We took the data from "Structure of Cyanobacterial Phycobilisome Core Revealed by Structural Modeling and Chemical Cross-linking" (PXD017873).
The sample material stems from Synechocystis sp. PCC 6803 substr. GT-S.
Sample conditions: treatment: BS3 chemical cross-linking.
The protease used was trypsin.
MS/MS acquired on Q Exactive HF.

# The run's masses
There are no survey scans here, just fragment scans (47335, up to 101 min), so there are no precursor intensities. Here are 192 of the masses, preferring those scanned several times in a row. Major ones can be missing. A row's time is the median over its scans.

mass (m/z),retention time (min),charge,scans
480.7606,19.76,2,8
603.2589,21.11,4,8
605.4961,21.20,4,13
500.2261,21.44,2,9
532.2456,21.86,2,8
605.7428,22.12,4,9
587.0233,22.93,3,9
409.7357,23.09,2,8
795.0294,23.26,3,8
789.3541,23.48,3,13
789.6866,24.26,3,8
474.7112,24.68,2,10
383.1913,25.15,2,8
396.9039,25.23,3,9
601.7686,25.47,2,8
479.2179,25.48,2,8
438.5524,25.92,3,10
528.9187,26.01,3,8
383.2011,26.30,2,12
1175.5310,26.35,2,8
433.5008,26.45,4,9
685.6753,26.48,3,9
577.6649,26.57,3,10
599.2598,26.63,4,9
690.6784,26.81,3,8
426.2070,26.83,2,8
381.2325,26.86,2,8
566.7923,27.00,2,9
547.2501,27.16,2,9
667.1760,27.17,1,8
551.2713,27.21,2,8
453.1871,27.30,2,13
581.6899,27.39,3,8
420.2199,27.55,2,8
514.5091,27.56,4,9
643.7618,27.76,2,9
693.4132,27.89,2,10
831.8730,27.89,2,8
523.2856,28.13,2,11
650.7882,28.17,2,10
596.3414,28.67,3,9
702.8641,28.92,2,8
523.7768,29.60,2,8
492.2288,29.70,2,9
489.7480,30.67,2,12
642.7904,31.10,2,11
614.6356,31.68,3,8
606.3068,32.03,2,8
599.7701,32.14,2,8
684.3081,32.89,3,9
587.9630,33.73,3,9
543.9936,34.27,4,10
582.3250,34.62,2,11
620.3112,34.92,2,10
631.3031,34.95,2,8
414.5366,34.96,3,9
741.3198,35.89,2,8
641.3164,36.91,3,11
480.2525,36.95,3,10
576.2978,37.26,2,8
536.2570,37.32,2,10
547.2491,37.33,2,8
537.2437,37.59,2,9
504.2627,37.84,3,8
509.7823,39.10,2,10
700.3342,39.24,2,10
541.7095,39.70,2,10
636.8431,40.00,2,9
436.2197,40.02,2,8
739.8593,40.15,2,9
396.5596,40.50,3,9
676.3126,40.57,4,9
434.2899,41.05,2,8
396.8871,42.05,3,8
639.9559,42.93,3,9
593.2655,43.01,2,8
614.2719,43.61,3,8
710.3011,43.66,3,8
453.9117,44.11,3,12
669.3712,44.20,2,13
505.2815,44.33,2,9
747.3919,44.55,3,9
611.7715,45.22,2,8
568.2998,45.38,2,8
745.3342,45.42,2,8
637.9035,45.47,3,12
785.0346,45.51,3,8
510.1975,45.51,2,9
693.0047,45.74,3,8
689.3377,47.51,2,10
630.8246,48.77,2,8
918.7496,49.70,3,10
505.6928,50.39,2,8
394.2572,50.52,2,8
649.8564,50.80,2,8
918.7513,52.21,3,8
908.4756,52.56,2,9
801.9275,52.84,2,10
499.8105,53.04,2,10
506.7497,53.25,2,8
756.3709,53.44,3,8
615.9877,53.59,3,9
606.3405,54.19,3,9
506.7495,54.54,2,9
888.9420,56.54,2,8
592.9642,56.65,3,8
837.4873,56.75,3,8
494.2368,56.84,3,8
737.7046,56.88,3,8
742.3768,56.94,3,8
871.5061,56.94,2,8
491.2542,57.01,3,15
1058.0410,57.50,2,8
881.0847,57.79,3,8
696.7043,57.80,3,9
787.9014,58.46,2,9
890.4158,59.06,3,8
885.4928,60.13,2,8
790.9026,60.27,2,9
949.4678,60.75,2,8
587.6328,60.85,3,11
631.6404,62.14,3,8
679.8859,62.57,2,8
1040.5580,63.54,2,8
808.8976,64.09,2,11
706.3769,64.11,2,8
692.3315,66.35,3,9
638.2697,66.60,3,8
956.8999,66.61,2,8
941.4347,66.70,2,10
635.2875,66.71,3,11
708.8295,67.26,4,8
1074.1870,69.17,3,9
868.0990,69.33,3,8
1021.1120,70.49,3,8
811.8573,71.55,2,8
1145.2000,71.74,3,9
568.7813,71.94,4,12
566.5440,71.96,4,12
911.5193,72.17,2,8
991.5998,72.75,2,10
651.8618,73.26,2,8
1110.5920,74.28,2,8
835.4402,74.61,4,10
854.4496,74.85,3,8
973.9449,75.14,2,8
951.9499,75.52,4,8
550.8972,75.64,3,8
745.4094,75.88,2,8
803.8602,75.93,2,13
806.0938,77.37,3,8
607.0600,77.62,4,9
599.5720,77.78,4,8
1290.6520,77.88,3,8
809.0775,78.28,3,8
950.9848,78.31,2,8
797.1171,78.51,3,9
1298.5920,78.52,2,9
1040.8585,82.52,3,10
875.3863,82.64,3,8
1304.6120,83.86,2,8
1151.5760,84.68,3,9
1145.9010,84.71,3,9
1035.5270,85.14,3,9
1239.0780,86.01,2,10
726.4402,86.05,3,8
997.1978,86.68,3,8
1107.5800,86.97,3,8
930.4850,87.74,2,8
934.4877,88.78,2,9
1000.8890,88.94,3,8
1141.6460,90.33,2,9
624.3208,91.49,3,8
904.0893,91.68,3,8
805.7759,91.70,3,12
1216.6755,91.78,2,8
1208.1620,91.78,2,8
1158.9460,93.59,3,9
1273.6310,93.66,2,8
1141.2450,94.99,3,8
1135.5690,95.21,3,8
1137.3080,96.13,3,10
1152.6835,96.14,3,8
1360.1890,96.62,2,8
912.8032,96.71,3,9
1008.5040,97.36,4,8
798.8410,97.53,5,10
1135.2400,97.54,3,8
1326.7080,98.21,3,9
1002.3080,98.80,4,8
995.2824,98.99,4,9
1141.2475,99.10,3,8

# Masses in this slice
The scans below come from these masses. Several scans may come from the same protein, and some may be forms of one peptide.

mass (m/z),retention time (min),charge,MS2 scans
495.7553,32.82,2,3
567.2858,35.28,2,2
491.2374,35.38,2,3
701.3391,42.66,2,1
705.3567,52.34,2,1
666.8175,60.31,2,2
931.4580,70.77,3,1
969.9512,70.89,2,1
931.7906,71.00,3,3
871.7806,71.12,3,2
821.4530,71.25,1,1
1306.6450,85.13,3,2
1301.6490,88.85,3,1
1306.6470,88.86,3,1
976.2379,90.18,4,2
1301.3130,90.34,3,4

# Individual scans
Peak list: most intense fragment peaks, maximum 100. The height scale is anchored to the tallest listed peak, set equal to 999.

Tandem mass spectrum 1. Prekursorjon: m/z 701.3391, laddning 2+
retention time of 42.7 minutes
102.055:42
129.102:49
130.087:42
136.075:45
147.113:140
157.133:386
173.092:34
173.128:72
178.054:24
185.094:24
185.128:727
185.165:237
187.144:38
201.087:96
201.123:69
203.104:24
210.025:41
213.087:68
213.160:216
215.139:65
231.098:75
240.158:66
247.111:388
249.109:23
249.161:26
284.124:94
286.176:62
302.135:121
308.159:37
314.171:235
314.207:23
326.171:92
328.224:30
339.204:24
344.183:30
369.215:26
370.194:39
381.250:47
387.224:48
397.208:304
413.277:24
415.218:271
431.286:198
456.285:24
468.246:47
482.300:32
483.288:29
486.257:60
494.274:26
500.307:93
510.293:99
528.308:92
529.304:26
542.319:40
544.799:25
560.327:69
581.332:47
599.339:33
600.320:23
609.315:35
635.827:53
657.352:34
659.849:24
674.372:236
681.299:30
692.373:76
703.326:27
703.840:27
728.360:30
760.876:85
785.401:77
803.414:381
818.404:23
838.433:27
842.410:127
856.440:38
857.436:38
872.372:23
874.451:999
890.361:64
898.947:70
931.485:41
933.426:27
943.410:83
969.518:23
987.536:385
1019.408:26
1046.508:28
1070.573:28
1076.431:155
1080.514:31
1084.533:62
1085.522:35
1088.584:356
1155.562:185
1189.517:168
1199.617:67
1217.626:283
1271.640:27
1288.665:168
Possible identities: {"IVIGEGERDDAPM": "99%"}
From: D-fructose 1,6-bisphosphatase class 2/sedoheptulose 1,7-bisphosphatase (slr2094, P73922)
Ions assigned: 247.111 [y2], 185.165 [a2], 213.160 [b2], 1155.562 [b11], 1189.517 [y11], 1076.431 [y10], 890.361 [y8], 1084.533 [b10], 102.055 [imm E], 1019.408 [y9]

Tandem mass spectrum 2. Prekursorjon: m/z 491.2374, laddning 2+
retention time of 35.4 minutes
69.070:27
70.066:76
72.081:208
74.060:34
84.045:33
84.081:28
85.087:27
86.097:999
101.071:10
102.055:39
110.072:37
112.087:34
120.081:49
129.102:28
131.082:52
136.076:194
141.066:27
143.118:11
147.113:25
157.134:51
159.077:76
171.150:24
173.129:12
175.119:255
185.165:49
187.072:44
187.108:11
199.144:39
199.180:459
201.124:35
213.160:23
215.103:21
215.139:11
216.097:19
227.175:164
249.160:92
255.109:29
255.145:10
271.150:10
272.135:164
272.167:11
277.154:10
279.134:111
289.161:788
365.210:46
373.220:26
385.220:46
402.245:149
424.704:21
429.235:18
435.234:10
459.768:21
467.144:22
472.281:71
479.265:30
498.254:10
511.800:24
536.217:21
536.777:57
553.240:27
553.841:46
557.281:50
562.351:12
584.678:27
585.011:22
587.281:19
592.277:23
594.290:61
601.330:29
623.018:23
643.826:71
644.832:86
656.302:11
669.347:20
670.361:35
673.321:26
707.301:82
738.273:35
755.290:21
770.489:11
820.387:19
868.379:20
Possible identities: {"ILSDC[+47.9847]LNR": "90%"}
From: D-fructose 1,6-bisphosphatase class 2/sedoheptulose 1,7-bisphosphatase (slr2094, P73922)
Ions assigned: 86.097 [imm L/I], 289.161 [y2], 199.180 [a2], 175.119 [y1], 272.135 [y2-NH3], 227.175 [b2], 402.245 [y3], 385.220 [y3-NH3], 738.273 [y6-NH3], 201.124 [internal LS], 112.087 [imm R-NH3], 553.240 [y4], 467.144 [internal LSDC[+47.9847]], 536.217 [y4-NH3], 868.379 [y7], 429.235 [b4], 173.129 [internal LS-CO], 271.150 [y2-H2O]

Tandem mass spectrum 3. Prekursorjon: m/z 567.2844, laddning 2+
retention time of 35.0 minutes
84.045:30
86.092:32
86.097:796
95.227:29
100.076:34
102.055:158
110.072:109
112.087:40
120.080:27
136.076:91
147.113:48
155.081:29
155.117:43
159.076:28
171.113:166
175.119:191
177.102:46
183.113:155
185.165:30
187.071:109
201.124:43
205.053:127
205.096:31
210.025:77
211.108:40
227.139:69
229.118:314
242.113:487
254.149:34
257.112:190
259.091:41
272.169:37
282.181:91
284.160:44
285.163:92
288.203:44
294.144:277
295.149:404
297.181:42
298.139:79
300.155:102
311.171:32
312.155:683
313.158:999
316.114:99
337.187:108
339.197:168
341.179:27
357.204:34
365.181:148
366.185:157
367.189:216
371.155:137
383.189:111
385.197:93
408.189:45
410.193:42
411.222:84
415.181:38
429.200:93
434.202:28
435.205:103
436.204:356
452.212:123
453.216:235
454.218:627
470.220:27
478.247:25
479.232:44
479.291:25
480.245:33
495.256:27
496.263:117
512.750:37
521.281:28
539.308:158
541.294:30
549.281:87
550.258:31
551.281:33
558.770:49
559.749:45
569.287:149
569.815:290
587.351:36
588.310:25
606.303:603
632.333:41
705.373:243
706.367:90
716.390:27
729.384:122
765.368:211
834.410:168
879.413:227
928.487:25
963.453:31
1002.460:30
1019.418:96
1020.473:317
Possible identities: {"IGEEVGIC[+57.0215]TR": "99%"}
From: D-fructose 1,6-bisphosphatase class 2/sedoheptulose 1,7-bisphosphatase (slr2094, P73922)
Ions assigned: 86.097 [imm L/I], 606.303 [y5], 436.204 [y3], 1020.473 [y9], 705.373 [y6], 175.119 [y1], 834.410 [y7], 171.113 [b2], 102.055 [imm E], 300.155 [b3], 316.114 [internal GEE], 429.200 [b4], 549.281 [y4], 558.770 [parent-NH3++], 112.087 [imm R-NH3], 415.181 [internal GEEV], 963.453 [y8], 1002.460 [y9-H2O], 84.045 [imm E-H2O]

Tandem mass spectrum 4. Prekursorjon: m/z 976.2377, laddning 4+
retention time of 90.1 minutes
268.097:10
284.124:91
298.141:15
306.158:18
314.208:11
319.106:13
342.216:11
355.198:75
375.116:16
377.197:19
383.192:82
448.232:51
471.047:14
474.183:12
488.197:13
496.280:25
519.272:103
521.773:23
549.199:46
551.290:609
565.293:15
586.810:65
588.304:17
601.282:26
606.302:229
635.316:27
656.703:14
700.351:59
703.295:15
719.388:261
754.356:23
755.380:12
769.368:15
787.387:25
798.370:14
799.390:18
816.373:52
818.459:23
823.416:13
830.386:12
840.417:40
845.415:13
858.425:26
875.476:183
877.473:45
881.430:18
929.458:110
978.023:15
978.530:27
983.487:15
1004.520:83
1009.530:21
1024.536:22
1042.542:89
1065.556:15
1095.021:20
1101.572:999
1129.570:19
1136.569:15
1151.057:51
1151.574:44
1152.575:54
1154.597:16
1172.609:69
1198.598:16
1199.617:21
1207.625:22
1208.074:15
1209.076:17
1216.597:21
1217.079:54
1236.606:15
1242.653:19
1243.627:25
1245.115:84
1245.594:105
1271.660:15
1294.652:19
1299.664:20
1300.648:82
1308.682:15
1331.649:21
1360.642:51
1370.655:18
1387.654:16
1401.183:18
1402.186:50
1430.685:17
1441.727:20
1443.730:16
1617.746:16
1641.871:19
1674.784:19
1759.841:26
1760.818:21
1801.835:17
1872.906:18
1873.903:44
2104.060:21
Possible identities: {"LISDGDVSAAISC[+57.0215]AFSGTNIHALMGIGAAPEGVISAAAMR": "99%"}
From: D-fructose 1,6-bisphosphatase class 2/sedoheptulose 1,7-bisphosphatase (slr2094, P73922)
Ions assigned: 1101.572 [y11], 551.290 [y11++], 719.388 [y7], 606.302 [y6], 875.476 [y9], 929.458 [b10], 519.272 [y5], 284.124 [internal PEG], 1042.542 [b11], 1004.520 [y10], 383.192 [internal PEGV], 1172.609 [y12], 586.810 [y12++], 700.351 [b7], 448.232 [y4], 1360.642 [b14], 1151.057 [b23++], 840.417 [b9-H2O], 858.425 [b9], 601.282 [b6], 496.280 [internal PEGVI], 787.387 [b8], 818.459 [y8], 1024.536 [b11-H2O], 1009.530 [y21-H2O++], 1216.597 [b24++], 1129.570 [b12], 377.197 [y3], 306.158 [y2], 1401.183 [b29++], 1430.685 [y29++], 375.116 [internal SDGD], 1154.597 [y24++], 298.141 [internal APE], 769.368 [b8-H2O], 1271.660 [y26++], 1208.074 [b24-NH3++], 319.106 [internal SC[+57.0215]A], 314.208 [b3]

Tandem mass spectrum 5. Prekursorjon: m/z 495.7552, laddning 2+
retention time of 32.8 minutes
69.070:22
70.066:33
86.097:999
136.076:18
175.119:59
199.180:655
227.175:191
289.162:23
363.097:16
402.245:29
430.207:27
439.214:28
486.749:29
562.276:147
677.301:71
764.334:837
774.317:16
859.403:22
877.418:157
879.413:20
Compared with scan 2, this peptide measures about 9.04 Da heavier. The peaks in common include that scan's b2, y1, y2 and y3. Shifted by that mass: scan 2's y4 to 562.276, y7 to 877.418.
Possible identities: {"ILSDC[+57.0215]LNR": "99%"}
From: D-fructose 1,6-bisphosphatase class 2/sedoheptulose 1,7-bisphosphatase (slr2094, P73922)
Ions assigned: 86.097 [imm L/I], 764.334 [y6], 199.180 [a2], 227.175 [b2], 877.418 [y7], 562.276 [y4], 677.301 [y5], 175.119 [y1], 402.245 [y3], 486.749 [parent-H2O++], 439.214 [y7++], 430.207 [y7-H2O++], 289.162 [y2], 859.403 [y7-H2O], 363.097 [internal SDC[+57.0215]]

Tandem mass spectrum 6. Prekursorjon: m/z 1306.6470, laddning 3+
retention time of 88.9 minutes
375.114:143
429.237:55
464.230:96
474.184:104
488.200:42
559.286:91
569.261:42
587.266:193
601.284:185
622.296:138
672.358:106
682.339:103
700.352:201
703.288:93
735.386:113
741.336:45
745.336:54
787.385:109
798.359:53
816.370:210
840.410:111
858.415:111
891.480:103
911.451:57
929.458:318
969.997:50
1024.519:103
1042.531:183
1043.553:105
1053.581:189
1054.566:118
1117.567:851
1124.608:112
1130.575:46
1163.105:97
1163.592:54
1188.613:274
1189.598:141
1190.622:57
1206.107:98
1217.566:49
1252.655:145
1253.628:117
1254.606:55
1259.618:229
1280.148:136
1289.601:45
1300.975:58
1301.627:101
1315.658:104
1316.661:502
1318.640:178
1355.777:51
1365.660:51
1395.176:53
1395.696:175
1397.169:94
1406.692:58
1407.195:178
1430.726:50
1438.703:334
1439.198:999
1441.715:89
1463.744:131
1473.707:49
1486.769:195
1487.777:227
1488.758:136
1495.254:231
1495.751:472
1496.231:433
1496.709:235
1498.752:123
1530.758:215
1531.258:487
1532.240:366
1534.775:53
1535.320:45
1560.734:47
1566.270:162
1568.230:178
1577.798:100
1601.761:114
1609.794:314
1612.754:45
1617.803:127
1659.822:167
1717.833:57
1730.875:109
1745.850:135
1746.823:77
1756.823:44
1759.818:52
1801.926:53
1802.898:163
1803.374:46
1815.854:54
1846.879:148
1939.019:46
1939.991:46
Relative to scan 4, the neutral mass is about 16.00 Da heavier. The peaks in common include that scan's b6, b7, b8, b9, b10 and b11. Shifted by that mass: scan 4's y4 to 464.230, y6 to 622.296, y7 to 735.386, y9 to 891.480, y11 to 1117.567.
Possible identities: {"LISDGDVSAAISC[+57.0215]AFSGTNIHALMGIGAAPEGVISAAAM[+15.9949]R": "99%"}
From: D-fructose 1,6-bisphosphatase class 2/sedoheptulose 1,7-bisphosphatase (slr2094, P73922)
Ions assigned: 1439.198 [y29++ isotope], 1117.567 [y11], 1316.661 [y14], 1531.258 [y31++ isotope], 1495.751 [y30++ isotope], 1438.703 [y29++], 929.458 [b10], 1609.794 [y33++], 1188.613 [y12], 1495.254 [y30++], 1259.618 [y13], 1487.777 [y16 isotope], 1530.758 [y31++], 700.352 [b7], 1486.769 [y16], 601.284 [b6], 1042.531 [b11], 1407.195 [y29-CH4SO++ isotope], 1802.898 [y37++], 1566.270 [y32++], 375.114 [internal SDGD], 622.296 [y6], 1617.803 [y17], 1498.752 [y31-CH4SO++], 735.386 [y7], 1124.608 [y12-CH4SO], 858.415 [b9], 840.410 [b9-H2O], 787.385 [b8], 1730.875 [y18], 672.358 [a7], 891.480 [y9], 1024.519 [b11-H2O], 682.339 [b7-H2O], 1301.627 [b26++], 1577.798 [y33-CH4SO++], 1206.107 [y25++], 464.230 [y4], 559.286 [y11++], 1406.692 [y29-CH4SO++], 1300.975 [parent-NH3+++], 911.451 [b10-H2O], 429.237 [b4], 1801.926 [y19], 1395.176 [y28++], 1365.660 [b28++], 969.997 [y20++], 1939.019 [y20], 1289.601 [b13]

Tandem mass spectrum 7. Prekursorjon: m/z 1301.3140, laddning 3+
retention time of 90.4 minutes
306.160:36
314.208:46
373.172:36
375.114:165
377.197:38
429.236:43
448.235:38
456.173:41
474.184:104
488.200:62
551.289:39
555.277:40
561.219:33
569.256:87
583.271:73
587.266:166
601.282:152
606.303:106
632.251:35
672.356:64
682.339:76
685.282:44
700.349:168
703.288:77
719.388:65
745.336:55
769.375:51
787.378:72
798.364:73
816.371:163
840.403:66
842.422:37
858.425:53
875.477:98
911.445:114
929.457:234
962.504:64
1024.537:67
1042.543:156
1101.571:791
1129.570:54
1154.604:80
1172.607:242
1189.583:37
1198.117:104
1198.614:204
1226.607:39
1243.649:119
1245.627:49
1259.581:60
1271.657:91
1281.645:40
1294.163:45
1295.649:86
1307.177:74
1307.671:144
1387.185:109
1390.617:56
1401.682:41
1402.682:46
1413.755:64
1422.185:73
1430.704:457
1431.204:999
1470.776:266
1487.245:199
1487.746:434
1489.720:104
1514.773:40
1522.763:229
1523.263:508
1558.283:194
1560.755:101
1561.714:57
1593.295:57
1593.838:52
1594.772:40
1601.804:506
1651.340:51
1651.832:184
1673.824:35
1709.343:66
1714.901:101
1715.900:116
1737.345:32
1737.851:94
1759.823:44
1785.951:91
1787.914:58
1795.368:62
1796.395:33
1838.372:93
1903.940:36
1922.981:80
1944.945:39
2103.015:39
Same neutral mass as scan 4, in a different charge state and at about the same time. Shared peaks include that scan's y7, y9, y11, y11++, y12, y24++, y26++ and y29++.
Possible identities: {"LISDGDVSAAISC[+57.0215]AFSGTNIHALMGIGAAPEGVISAAAMR": "99%"}
From: D-fructose 1,6-bisphosphatase class 2/sedoheptulose 1,7-bisphosphatase (slr2094, P73922)
Ions assigned: 1431.204 [y29++ isotope], 1101.571 [y11], 1523.263 [y31++ isotope], 1601.804 [y17], 1430.704 [y29++], 1487.746 [y30++ isotope], 1470.776 [y16], 1172.607 [y12], 929.457 [b10], 1522.763 [y31++], 1198.614 [y25++ isotope], 1487.245 [y30++], 1558.283 [y32++], 1651.832 [y34++ isotope], 700.349 [b7], 375.114 [internal SDGD], 1042.543 [b11], 601.282 [b6], 1307.671 [y27++ isotope], 1243.649 [y13], 1715.900 [y18 isotope], 911.445 [b10-H2O], 1387.185 [y28++], 606.303 [y6], 1198.117 [y25++], 1489.720 [b15-H2O], 1714.901 [y18], 875.477 [y9], 1737.851 [y36++ isotope], 1838.372 [y38++], 1785.951 [y19], 1271.657 [y26++], 1295.649 [parent-NH3+++], 1922.981 [y20], 1154.604 [y24++], 682.339 [b7-H2O], 1307.177 [y27++], 1422.185 [y29-NH3++], 583.271 [b6-H2O], 787.378 [b8], 1024.537 [b11-H2O], 840.403 [b9-H2O], 719.388 [y7], 672.356 [a7], 1413.755 [y15], 1593.295 [y33-NH3++], 1129.570 [b12], 858.425 [b9], 1651.340 [y34++], 769.375 [b8-H2O], 314.208 [b3], 429.236 [b4], 551.289 [y11++], 1226.607 [y13-NH3], 377.197 [y3], 448.235 [y4], 306.160 [y2], 373.172 [internal ISDG], 1737.345 [y36++]

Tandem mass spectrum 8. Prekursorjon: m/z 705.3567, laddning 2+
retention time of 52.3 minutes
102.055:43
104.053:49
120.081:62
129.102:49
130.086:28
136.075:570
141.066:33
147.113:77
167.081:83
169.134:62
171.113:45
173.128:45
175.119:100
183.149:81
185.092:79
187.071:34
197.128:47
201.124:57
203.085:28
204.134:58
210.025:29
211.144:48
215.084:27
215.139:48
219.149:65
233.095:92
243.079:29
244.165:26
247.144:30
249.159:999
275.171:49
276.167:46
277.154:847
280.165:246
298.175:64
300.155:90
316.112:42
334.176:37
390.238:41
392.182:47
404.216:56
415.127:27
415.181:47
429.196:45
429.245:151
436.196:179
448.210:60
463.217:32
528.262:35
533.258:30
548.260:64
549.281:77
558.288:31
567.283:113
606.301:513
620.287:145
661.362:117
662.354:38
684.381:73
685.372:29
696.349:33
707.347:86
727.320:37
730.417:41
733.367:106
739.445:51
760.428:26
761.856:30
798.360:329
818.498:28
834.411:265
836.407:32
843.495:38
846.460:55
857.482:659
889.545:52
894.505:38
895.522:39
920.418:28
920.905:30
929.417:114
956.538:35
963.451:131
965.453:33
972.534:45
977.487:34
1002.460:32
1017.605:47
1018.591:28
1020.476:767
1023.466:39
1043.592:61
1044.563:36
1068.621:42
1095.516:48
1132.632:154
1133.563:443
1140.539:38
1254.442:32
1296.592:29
Relative to scan 3, the neutral mass is about 276.14 Da heavier. Shared peaks include that scan's y1, y3, y4, y5, y7, y8 and y9.
Possible identities: {"LYIGEEVGIC[+57.0215]TR": "99%"}
From: D-fructose 1,6-bisphosphatase class 2/sedoheptulose 1,7-bisphosphatase (slr2094, P73922)
Ions assigned: 249.159 [a2], 277.154 [b2], 1020.476 [y9], 136.075 [imm Y], 606.301 [y5], 1133.563 [y10], 834.411 [y7], 436.196 [y3], 429.245 [b4-H2O], 963.451 [y8], 567.283 [y10++], 175.119 [y1], 300.155 [internal IGE], 549.281 [y4], 415.181 [internal GEEV], 276.167 [y2], 171.113 [internal IG], 429.196 [internal IGEE], 102.055 [imm E], 316.112 [internal GEE], 390.238 [b3], 334.176 [internal YIG], 187.071 [internal GE], 696.349 [parent-H2O++], 1002.460 [y9-H2O], 463.217 [internal YIGE], 558.288 [b5-H2O]

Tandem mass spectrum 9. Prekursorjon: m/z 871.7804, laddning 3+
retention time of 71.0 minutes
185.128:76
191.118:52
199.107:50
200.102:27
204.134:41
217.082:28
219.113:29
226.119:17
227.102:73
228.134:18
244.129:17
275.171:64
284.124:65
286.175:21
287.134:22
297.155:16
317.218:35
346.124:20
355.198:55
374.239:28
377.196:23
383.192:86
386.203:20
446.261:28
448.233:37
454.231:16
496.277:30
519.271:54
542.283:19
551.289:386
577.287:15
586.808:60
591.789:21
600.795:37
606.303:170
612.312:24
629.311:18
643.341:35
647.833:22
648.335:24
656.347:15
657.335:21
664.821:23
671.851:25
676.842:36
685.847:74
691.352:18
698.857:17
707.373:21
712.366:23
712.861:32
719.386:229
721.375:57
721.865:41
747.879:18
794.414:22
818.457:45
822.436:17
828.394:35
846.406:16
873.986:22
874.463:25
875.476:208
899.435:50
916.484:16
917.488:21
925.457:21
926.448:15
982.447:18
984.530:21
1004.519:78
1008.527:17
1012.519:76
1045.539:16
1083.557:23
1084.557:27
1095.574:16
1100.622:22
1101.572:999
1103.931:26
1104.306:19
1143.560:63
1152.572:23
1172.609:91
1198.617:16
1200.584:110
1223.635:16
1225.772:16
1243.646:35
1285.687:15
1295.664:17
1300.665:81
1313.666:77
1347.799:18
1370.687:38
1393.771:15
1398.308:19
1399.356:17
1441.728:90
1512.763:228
Relative to scan 7, the neutral mass is about 1288.60 Da lighter. Recurring here: scan 7's y4, y6, y7, y9, y11, y11++, y12 and y13.
Possible identities: {"AFSGTNIHALMGIGAAPEGVISAAAMR": "99%"}
From: D-fructose 1,6-bisphosphatase class 2/sedoheptulose 1,7-bisphosphatase (slr2094, P73922)
Ions assigned: 1101.572 [y11], 551.289 [y11++], 719.386 [y7], 1512.763 [b16], 875.476 [y9], 606.303 [y6], 1200.584 [b12], 1172.609 [y12], 1441.728 [b15], 383.192 [internal PEGV], 1300.665 [y14], 1004.519 [y10], 1313.666 [b13], 1012.519 [b10], 185.128 [internal AL], 685.847 [b14++], 227.102 [internal PE], 284.124 [internal PEG], 1143.560 [b11], 586.808 [y12++], 519.271 [y5], 191.118 [a2], 899.435 [b9], 199.107 [internal PE-CO], 818.457 [y8], 1370.687 [b14], 448.233 [y4], 600.795 [b12++], 676.842 [b14-H2O++], 828.394 [b8], 1243.646 [y13], 496.277 [internal PEGVI], 219.113 [b2], 200.102 [internal GAA], 648.335 [b13-H2O++], 1083.557 [b23++], 377.196 [y3], 712.366 [b15-H2O++], 657.335 [b13++], 984.530 [a10], 707.373 [y15++], 591.789 [b12-H2O++], 386.203 [internal GTNI], 542.283 [y11-H2O++], 747.879 [b16-H2O++], 228.134 [internal NI], 1295.664 [b13-H2O], 297.155 [internal GAAP]

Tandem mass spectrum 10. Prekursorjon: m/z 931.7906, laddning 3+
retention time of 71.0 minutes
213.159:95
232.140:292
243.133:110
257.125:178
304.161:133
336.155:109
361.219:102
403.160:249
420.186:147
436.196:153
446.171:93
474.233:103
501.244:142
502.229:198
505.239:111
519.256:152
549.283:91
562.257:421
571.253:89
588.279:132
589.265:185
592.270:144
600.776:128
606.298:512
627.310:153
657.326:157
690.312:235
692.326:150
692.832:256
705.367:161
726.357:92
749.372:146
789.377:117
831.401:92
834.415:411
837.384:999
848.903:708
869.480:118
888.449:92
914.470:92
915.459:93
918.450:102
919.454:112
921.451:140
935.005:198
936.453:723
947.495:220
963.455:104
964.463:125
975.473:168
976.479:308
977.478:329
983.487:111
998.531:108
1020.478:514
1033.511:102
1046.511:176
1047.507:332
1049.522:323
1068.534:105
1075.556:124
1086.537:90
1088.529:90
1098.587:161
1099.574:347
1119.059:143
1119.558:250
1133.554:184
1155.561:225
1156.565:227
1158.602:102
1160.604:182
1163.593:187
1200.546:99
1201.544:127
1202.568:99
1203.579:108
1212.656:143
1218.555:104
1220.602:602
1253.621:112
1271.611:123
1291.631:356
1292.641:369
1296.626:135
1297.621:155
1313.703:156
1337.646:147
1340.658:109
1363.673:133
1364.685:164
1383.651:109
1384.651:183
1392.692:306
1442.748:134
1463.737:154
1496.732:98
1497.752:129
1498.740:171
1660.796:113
Possible identities: {"IVIGEGERDDAPMLYIGEEVGIC[+57.0215]TR selected as M+1": "80%"}
From: D-fructose 1,6-bisphosphatase class 2/sedoheptulose 1,7-bisphosphatase (slr2094, P73922), if the peptide is right
Ions assigned: 1020.478 [y9], 606.298 [y5], 834.415 [y7], 1392.692 [y12-NH3], 692.832 [b13++ isotope], 1156.565 [b11 isotope], 1155.561 [b11], 502.229 [y9-NH3++], 589.265 [y5-NH3], 1133.554 [y10], 1384.651 [b13 isotope], 705.367 [y6], 1297.621 [y11 isotope], 436.196 [y3], 692.326 [b13++], 1296.626 [y11], 964.463 [y8 isotope], 1383.651 [b13], 963.455 [y8], 1496.732 [b14], 213.159 [b2], 915.459 [b17++], 549.283 [y4]

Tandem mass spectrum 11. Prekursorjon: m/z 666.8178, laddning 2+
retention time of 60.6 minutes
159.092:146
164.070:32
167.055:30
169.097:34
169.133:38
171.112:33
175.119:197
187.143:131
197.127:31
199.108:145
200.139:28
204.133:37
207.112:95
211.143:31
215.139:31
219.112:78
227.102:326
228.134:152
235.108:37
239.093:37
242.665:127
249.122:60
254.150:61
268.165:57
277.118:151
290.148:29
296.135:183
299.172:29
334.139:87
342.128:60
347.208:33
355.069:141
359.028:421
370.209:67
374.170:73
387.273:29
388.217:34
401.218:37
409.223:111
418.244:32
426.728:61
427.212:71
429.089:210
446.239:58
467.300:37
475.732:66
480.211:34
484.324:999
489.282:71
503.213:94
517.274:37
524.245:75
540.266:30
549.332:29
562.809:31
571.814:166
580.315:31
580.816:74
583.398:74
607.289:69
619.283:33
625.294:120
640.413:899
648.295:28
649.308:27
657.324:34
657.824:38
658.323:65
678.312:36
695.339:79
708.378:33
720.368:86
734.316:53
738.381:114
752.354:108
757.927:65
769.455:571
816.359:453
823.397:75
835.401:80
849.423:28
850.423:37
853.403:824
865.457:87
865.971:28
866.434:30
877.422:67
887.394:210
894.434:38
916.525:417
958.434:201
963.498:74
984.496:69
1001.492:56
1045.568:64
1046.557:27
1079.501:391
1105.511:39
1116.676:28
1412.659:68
Possible identities: {"GGLFAAPDFYM[+15.9949]K": "90%"}
From: D-fructose 1,6-bisphosphatase class 2/sedoheptulose 1,7-bisphosphatase (slr2094, P73922)
Ions assigned: 816.359 [y6], 887.394 [y7], 958.434 [y8], 228.134 [b3], 277.118 [y2-NH3], 823.397 [y7-CH4SO], 489.282 [a6], 446.239 [b5], 894.434 [y8-CH4SO], 517.274 [b6], 418.244 [a5], 200.139 [a3]

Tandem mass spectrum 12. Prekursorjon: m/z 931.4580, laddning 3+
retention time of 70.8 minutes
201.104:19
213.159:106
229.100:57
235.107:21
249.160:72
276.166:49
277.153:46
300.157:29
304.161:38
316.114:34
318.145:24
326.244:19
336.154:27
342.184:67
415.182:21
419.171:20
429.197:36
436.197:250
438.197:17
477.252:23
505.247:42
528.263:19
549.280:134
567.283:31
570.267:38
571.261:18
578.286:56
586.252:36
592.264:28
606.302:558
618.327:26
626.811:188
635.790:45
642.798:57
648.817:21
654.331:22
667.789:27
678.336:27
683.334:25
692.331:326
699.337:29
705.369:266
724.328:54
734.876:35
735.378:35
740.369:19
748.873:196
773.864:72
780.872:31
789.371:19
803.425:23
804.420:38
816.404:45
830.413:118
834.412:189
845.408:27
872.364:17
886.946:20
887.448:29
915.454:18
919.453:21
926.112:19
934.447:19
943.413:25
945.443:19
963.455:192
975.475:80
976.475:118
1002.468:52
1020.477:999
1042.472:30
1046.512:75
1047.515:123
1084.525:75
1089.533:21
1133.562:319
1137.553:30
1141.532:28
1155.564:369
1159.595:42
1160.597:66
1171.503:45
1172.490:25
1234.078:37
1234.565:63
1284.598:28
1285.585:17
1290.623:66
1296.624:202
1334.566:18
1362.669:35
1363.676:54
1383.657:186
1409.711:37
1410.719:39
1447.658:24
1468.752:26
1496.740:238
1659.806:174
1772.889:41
Compared with scan 8, this peptide measures about 1382.65 Da heavier. Recurring here: that scan's y3, y4, y5, y7, y8, y9, y10 and y10++. Shifted by that mass: scan 8's b2 to 1659.806 (b15 here), b3 to 1772.889 (b16 here).
Possible identities: {"IVIGEGERDDAPMLYIGEEVGIC[+57.0215]TR": "99%"}
From: D-fructose 1,6-bisphosphatase class 2/sedoheptulose 1,7-bisphosphatase (slr2094, P73922)
Ions assigned: 1020.477 [y9], 606.302 [y5], 1155.564 [b11], 692.331 [b13++], 1133.562 [y10], 705.369 [y6], 436.197 [y3], 1496.740 [b14], 1296.624 [y11], 748.873 [b14++], 963.455 [y8], 834.412 [y7], 626.811 [b12++], 1383.657 [b13], 1659.806 [b15], 549.280 [y4], 830.413 [b15++], 213.159 [b2], 1084.525 [b10], 249.160 [internal LY-CO], 342.184 [internal PML], 229.100 [internal PM], 578.286 [b11++], 1002.468 [y9-H2O], 276.166 [y2], 277.153 [internal LY], 816.404 [y7-H2O], 505.247 [internal PMLY], 1772.889 [b16], 1410.719 [y12 isotope], 1409.711 [y12], 429.197 [internal IGEE], 316.114 [internal EGE], 567.283 [y10++], 1137.553 [b11-H2O], 300.157 [internal IGE], 887.448 [b16++ isotope], 1468.752 [a14], 618.327 [internal PMLYI], 648.817 [y11++], 415.182 [internal GEEV], 419.171 [y3-NH3], 886.946 [b16++], 945.443 [y8-H2O], 326.244 [b3], 201.104 [internal PM-CO], 915.454 [b17++]
Apparently also in the isolation window: YATYAMLAGDASILDER (2+, m/z 930.44): 235.107 [b2], 304.161 [y2], 336.154 [b3], 803.425 [y7], 975.475 [y9], 1046.512 [y10], 1159.595 [y11]

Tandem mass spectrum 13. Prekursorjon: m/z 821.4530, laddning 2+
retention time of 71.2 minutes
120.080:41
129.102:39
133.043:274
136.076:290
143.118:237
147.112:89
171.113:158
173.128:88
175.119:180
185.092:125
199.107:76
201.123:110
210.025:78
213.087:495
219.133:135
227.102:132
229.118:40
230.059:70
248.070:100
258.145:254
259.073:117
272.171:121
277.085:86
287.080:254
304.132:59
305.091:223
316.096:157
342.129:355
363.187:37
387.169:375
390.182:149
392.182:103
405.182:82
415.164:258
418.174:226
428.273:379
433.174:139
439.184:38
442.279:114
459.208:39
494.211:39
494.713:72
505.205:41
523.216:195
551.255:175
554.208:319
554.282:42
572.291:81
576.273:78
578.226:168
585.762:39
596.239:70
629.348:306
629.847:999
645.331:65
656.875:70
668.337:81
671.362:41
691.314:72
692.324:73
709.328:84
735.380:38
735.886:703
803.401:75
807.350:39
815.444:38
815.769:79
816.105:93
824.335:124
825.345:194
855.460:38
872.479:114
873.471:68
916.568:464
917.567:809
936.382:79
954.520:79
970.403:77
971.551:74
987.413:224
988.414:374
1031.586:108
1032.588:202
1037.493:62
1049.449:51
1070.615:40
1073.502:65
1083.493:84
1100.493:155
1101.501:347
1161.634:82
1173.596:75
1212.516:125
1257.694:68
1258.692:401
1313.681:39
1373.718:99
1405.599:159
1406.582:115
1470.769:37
Possible identities: {"SIEELVVVVMDRPR": "90%"}
From: D-fructose 1,6-bisphosphatase class 2/sedoheptulose 1,7-bisphosphatase (slr2094, P73922)
Ions assigned: 428.273 [y3], 175.119 [y1], 272.171 [y2], 872.479 [y7], 201.123 [b2], 173.128 [a2], 572.291 [b5], 954.520 [y8-NH3], 971.551 [y8], 656.875 [y11++], 554.282 [b5-H2O], 671.362 [b6], 1070.615 [y9], 459.208 [b4], 855.460 [y7-NH3]

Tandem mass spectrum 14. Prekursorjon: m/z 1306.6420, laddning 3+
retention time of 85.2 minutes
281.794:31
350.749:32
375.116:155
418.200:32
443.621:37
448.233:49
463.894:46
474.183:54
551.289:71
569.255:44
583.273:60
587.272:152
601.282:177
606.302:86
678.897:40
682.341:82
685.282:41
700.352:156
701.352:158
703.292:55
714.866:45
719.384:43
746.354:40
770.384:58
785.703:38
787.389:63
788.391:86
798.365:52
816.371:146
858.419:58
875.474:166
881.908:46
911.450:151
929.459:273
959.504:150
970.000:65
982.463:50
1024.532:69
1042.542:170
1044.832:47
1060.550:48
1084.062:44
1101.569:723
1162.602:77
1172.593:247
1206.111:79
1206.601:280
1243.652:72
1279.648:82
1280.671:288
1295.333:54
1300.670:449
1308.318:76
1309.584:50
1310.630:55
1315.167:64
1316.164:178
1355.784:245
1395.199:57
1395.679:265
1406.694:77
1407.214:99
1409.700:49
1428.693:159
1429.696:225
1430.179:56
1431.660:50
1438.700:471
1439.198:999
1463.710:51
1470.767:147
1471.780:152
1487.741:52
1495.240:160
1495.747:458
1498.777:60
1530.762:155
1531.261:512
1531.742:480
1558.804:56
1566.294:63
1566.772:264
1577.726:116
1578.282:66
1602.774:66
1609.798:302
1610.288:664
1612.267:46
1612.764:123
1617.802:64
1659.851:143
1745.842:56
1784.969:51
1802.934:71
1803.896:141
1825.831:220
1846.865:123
Same precursor as scan 6, but 4 min earlier. A modification may sit on another residue here, which would move the fragments between the two sites. Shared peaks include scan 6's y20++, y25++, y28++, y29++, y30++, y31++, y32++ and y33++.
Possible identities: {"LISDGDVSAAISC[+57.0215]AFSGTNIHALM[+15.9949]GIGAAPEGVISAAAMR": "99%"}
From: D-fructose 1,6-bisphosphatase class 2/sedoheptulose 1,7-bisphosphatase (slr2094, P73922)
Ions assigned: 1439.198 [y29++ isotope], 1101.569 [y11], 1610.288 [y33++ isotope], 1531.261 [y31++ isotope], 1438.700 [y29++], 1495.747 [y30++ isotope], 1300.670 [y14], 1609.798 [y33++], 929.459 [b10], 1172.593 [y12], 1429.696 [y29-H2O++], 601.282 [b6], 1042.542 [b11], 875.474 [y9], 1495.240 [y30++], 700.352 [b7], 1530.762 [y31++], 375.116 [internal SDGD], 1471.780 [y16 isotope], 911.450 [b10-H2O], 1470.767 [y16], 606.302 [y6], 1279.648 [y26++], 682.341 [b7-H2O], 1206.111 [y25++], 1406.694 [y29-CH4SO++], 1162.602 [y24++], 1243.652 [y13], 551.289 [y11++], 1024.532 [b11-H2O], 970.000 [y20++], 1617.802 [y17], 1315.167 [y27++], 1566.294 [y32++], 787.389 [b8], 583.273 [b6-H2O], 858.419 [b9], 1395.199 [y28++], 1430.179 [y29-NH3++], 448.233 [y4], 719.384 [y7]

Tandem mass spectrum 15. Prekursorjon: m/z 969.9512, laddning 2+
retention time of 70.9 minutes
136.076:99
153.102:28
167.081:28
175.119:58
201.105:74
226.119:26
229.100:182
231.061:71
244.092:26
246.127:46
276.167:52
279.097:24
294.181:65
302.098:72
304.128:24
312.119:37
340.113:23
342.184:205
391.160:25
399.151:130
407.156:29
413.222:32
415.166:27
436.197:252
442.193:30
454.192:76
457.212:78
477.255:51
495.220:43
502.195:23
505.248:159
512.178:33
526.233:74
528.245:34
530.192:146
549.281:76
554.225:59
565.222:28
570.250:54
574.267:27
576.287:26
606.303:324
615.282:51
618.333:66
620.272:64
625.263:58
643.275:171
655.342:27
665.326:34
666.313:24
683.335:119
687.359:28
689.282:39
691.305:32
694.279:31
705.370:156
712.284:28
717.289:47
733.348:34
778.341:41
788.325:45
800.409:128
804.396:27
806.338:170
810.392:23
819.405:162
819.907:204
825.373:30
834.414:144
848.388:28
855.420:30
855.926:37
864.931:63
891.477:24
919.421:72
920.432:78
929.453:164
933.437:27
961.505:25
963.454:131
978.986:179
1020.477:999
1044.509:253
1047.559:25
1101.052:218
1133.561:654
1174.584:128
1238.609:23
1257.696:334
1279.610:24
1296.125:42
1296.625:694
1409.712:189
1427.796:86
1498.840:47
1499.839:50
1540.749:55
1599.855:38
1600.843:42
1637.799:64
Compared with scan 8, the neutral mass is about 529.19 Da heavier. Shared peaks include scan 8's y2, y3, y4, y5, y7, y8, y9 and y10. Shifted by that mass: that scan's b2 to 806.338 (b7 here), b3 to 919.421 (b8 here).
Possible identities: {"DDAPMLYIGEEVGIC[+57.0215]TR": "99%"}
From: D-fructose 1,6-bisphosphatase class 2/sedoheptulose 1,7-bisphosphatase (slr2094, P73922)
Ions assigned: 1020.477 [y9], 1296.625 [y11], 1133.561 [y10], 606.303 [y5], 436.197 [y3], 342.184 [internal PML], 819.907 [y14++ isotope], 1409.712 [y12], 229.100 [internal PM], 643.275 [b6], 806.338 [b7], 819.405 [y14++], 505.248 [internal PMLY], 705.370 [y6], 530.192 [b5], 834.414 [y7], 963.454 [y8], 399.151 [b4], 136.076 [imm Y], 920.432 [b8 isotope], 549.281 [y4], 201.105 [internal PM-CO], 919.421 [b8], 302.098 [b3], 231.061 [b2], 618.333 [internal PMLYI], 1637.799 [y14], 175.119 [y1], 625.263 [b6-H2O], 1540.749 [y13], 276.167 [y2], 615.282 [a6], 788.325 [b7-H2O], 778.341 [a7], 512.178 [b5-H2O], 413.222 [internal APML], 687.359 [y6-H2O], 415.166 [internal DAPM], 810.392 [y14-H2O++], 502.195 [a5]

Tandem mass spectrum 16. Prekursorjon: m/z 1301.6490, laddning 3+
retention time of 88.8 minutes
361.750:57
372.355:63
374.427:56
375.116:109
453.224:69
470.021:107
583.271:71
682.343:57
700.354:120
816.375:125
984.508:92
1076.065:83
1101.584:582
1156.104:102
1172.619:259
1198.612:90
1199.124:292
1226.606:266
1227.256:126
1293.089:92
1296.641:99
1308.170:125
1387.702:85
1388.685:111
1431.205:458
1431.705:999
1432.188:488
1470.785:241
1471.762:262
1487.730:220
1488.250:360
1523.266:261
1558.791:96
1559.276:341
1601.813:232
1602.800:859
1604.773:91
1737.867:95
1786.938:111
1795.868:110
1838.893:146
Possible identities: {"LISDGDVSAAISC[+57.0215]AFSGTN[+0.9840]IHALMGIGAAPEGVISAAAMR": "35%"}
From: D-fructose 1,6-bisphosphatase class 2/sedoheptulose 1,7-bisphosphatase (slr2094, P73922), if the peptide is right
Ions assigned: 1431.705 [y29++ isotope], 1101.584 [y11], 1431.205 [y29++], 1523.266 [y31++], 1172.619 [y12], 1470.785 [y16], 1601.813 [y17], 1487.730 [y30++], 1838.893 [y38++], 700.354 [b7], 375.116 [internal SDGD], 1558.791 [y32++], 1737.867 [y36++], 1198.612 [y25++], 1387.702 [y28++], 1076.065 [y22++], 583.271 [b6-H2O], 682.343 [b7-H2O]

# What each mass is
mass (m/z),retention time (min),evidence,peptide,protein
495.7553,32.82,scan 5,ILSDC[+57.0215]LNR,slr2094
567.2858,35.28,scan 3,IGEEVGIC[+57.0215]TR,slr2094
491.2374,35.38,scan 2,ILSDC[+47.9847]LNR,slr2094
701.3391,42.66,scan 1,IVIGEGERDDAPM,slr2094
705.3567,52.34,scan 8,LYIGEEVGIC[+57.0215]TR,slr2094
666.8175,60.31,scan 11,GGLFAAPDFYM[+15.9949]K,slr2094
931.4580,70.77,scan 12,IVIGEGERDDAPMLYIGEEVGIC[+57.0215]TR,slr2094
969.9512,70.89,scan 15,DDAPMLYIGEEVGIC[+57.0215]TR,slr2094
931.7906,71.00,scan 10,IVIGEGERDDAPMLYIGEEVGIC[+57.0215]TR selected as M+1 (uncertain),"slr2094, if the peptide is right"
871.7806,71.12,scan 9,AFSGTNIHALMGIGAAPEGVISAAAMR,slr2094
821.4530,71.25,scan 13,SIEELVVVVMDRPR,slr2094
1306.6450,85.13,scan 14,LISDGDVSAAISC[+57.0215]AFSGTNIHALM[+15.9949]GIGAAPEGVISAAAMR,slr2094
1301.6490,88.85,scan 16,LISDGDVSAAISC[+57.0215]AFSGTN[+0.9840]IHALMGIGAAPEGVISAAAMR (only a guess),"slr2094, if the peptide is right"
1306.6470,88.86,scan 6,LISDGDVSAAISC[+57.0215]AFSGTNIHALMGIGAAPEGVISAAAM[+15.9949]R,slr2094
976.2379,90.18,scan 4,LISDGDVSAAISC[+57.0215]AFSGTNIHALMGIGAAPEGVISAAAMR,slr2094
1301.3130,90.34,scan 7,LISDGDVSAAISC[+57.0215]AFSGTNIHALMGIGAAPEGVISAAAMR,slr2094

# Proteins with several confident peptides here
- Scans 1, 2, 3, 4, 5, 6, 7, 8, 9, 11, 12, 13, 14 and 15: 10 peptides of D-fructose 1,6-bisphosphatase class 2/sedoheptulose 1,7-bisphosphatase (slr2094, P73922). These scans cover residues 53-77, 122-133, 157-178 and 195-234 of its 345 residues. Scans 10 and 16 may belong here too.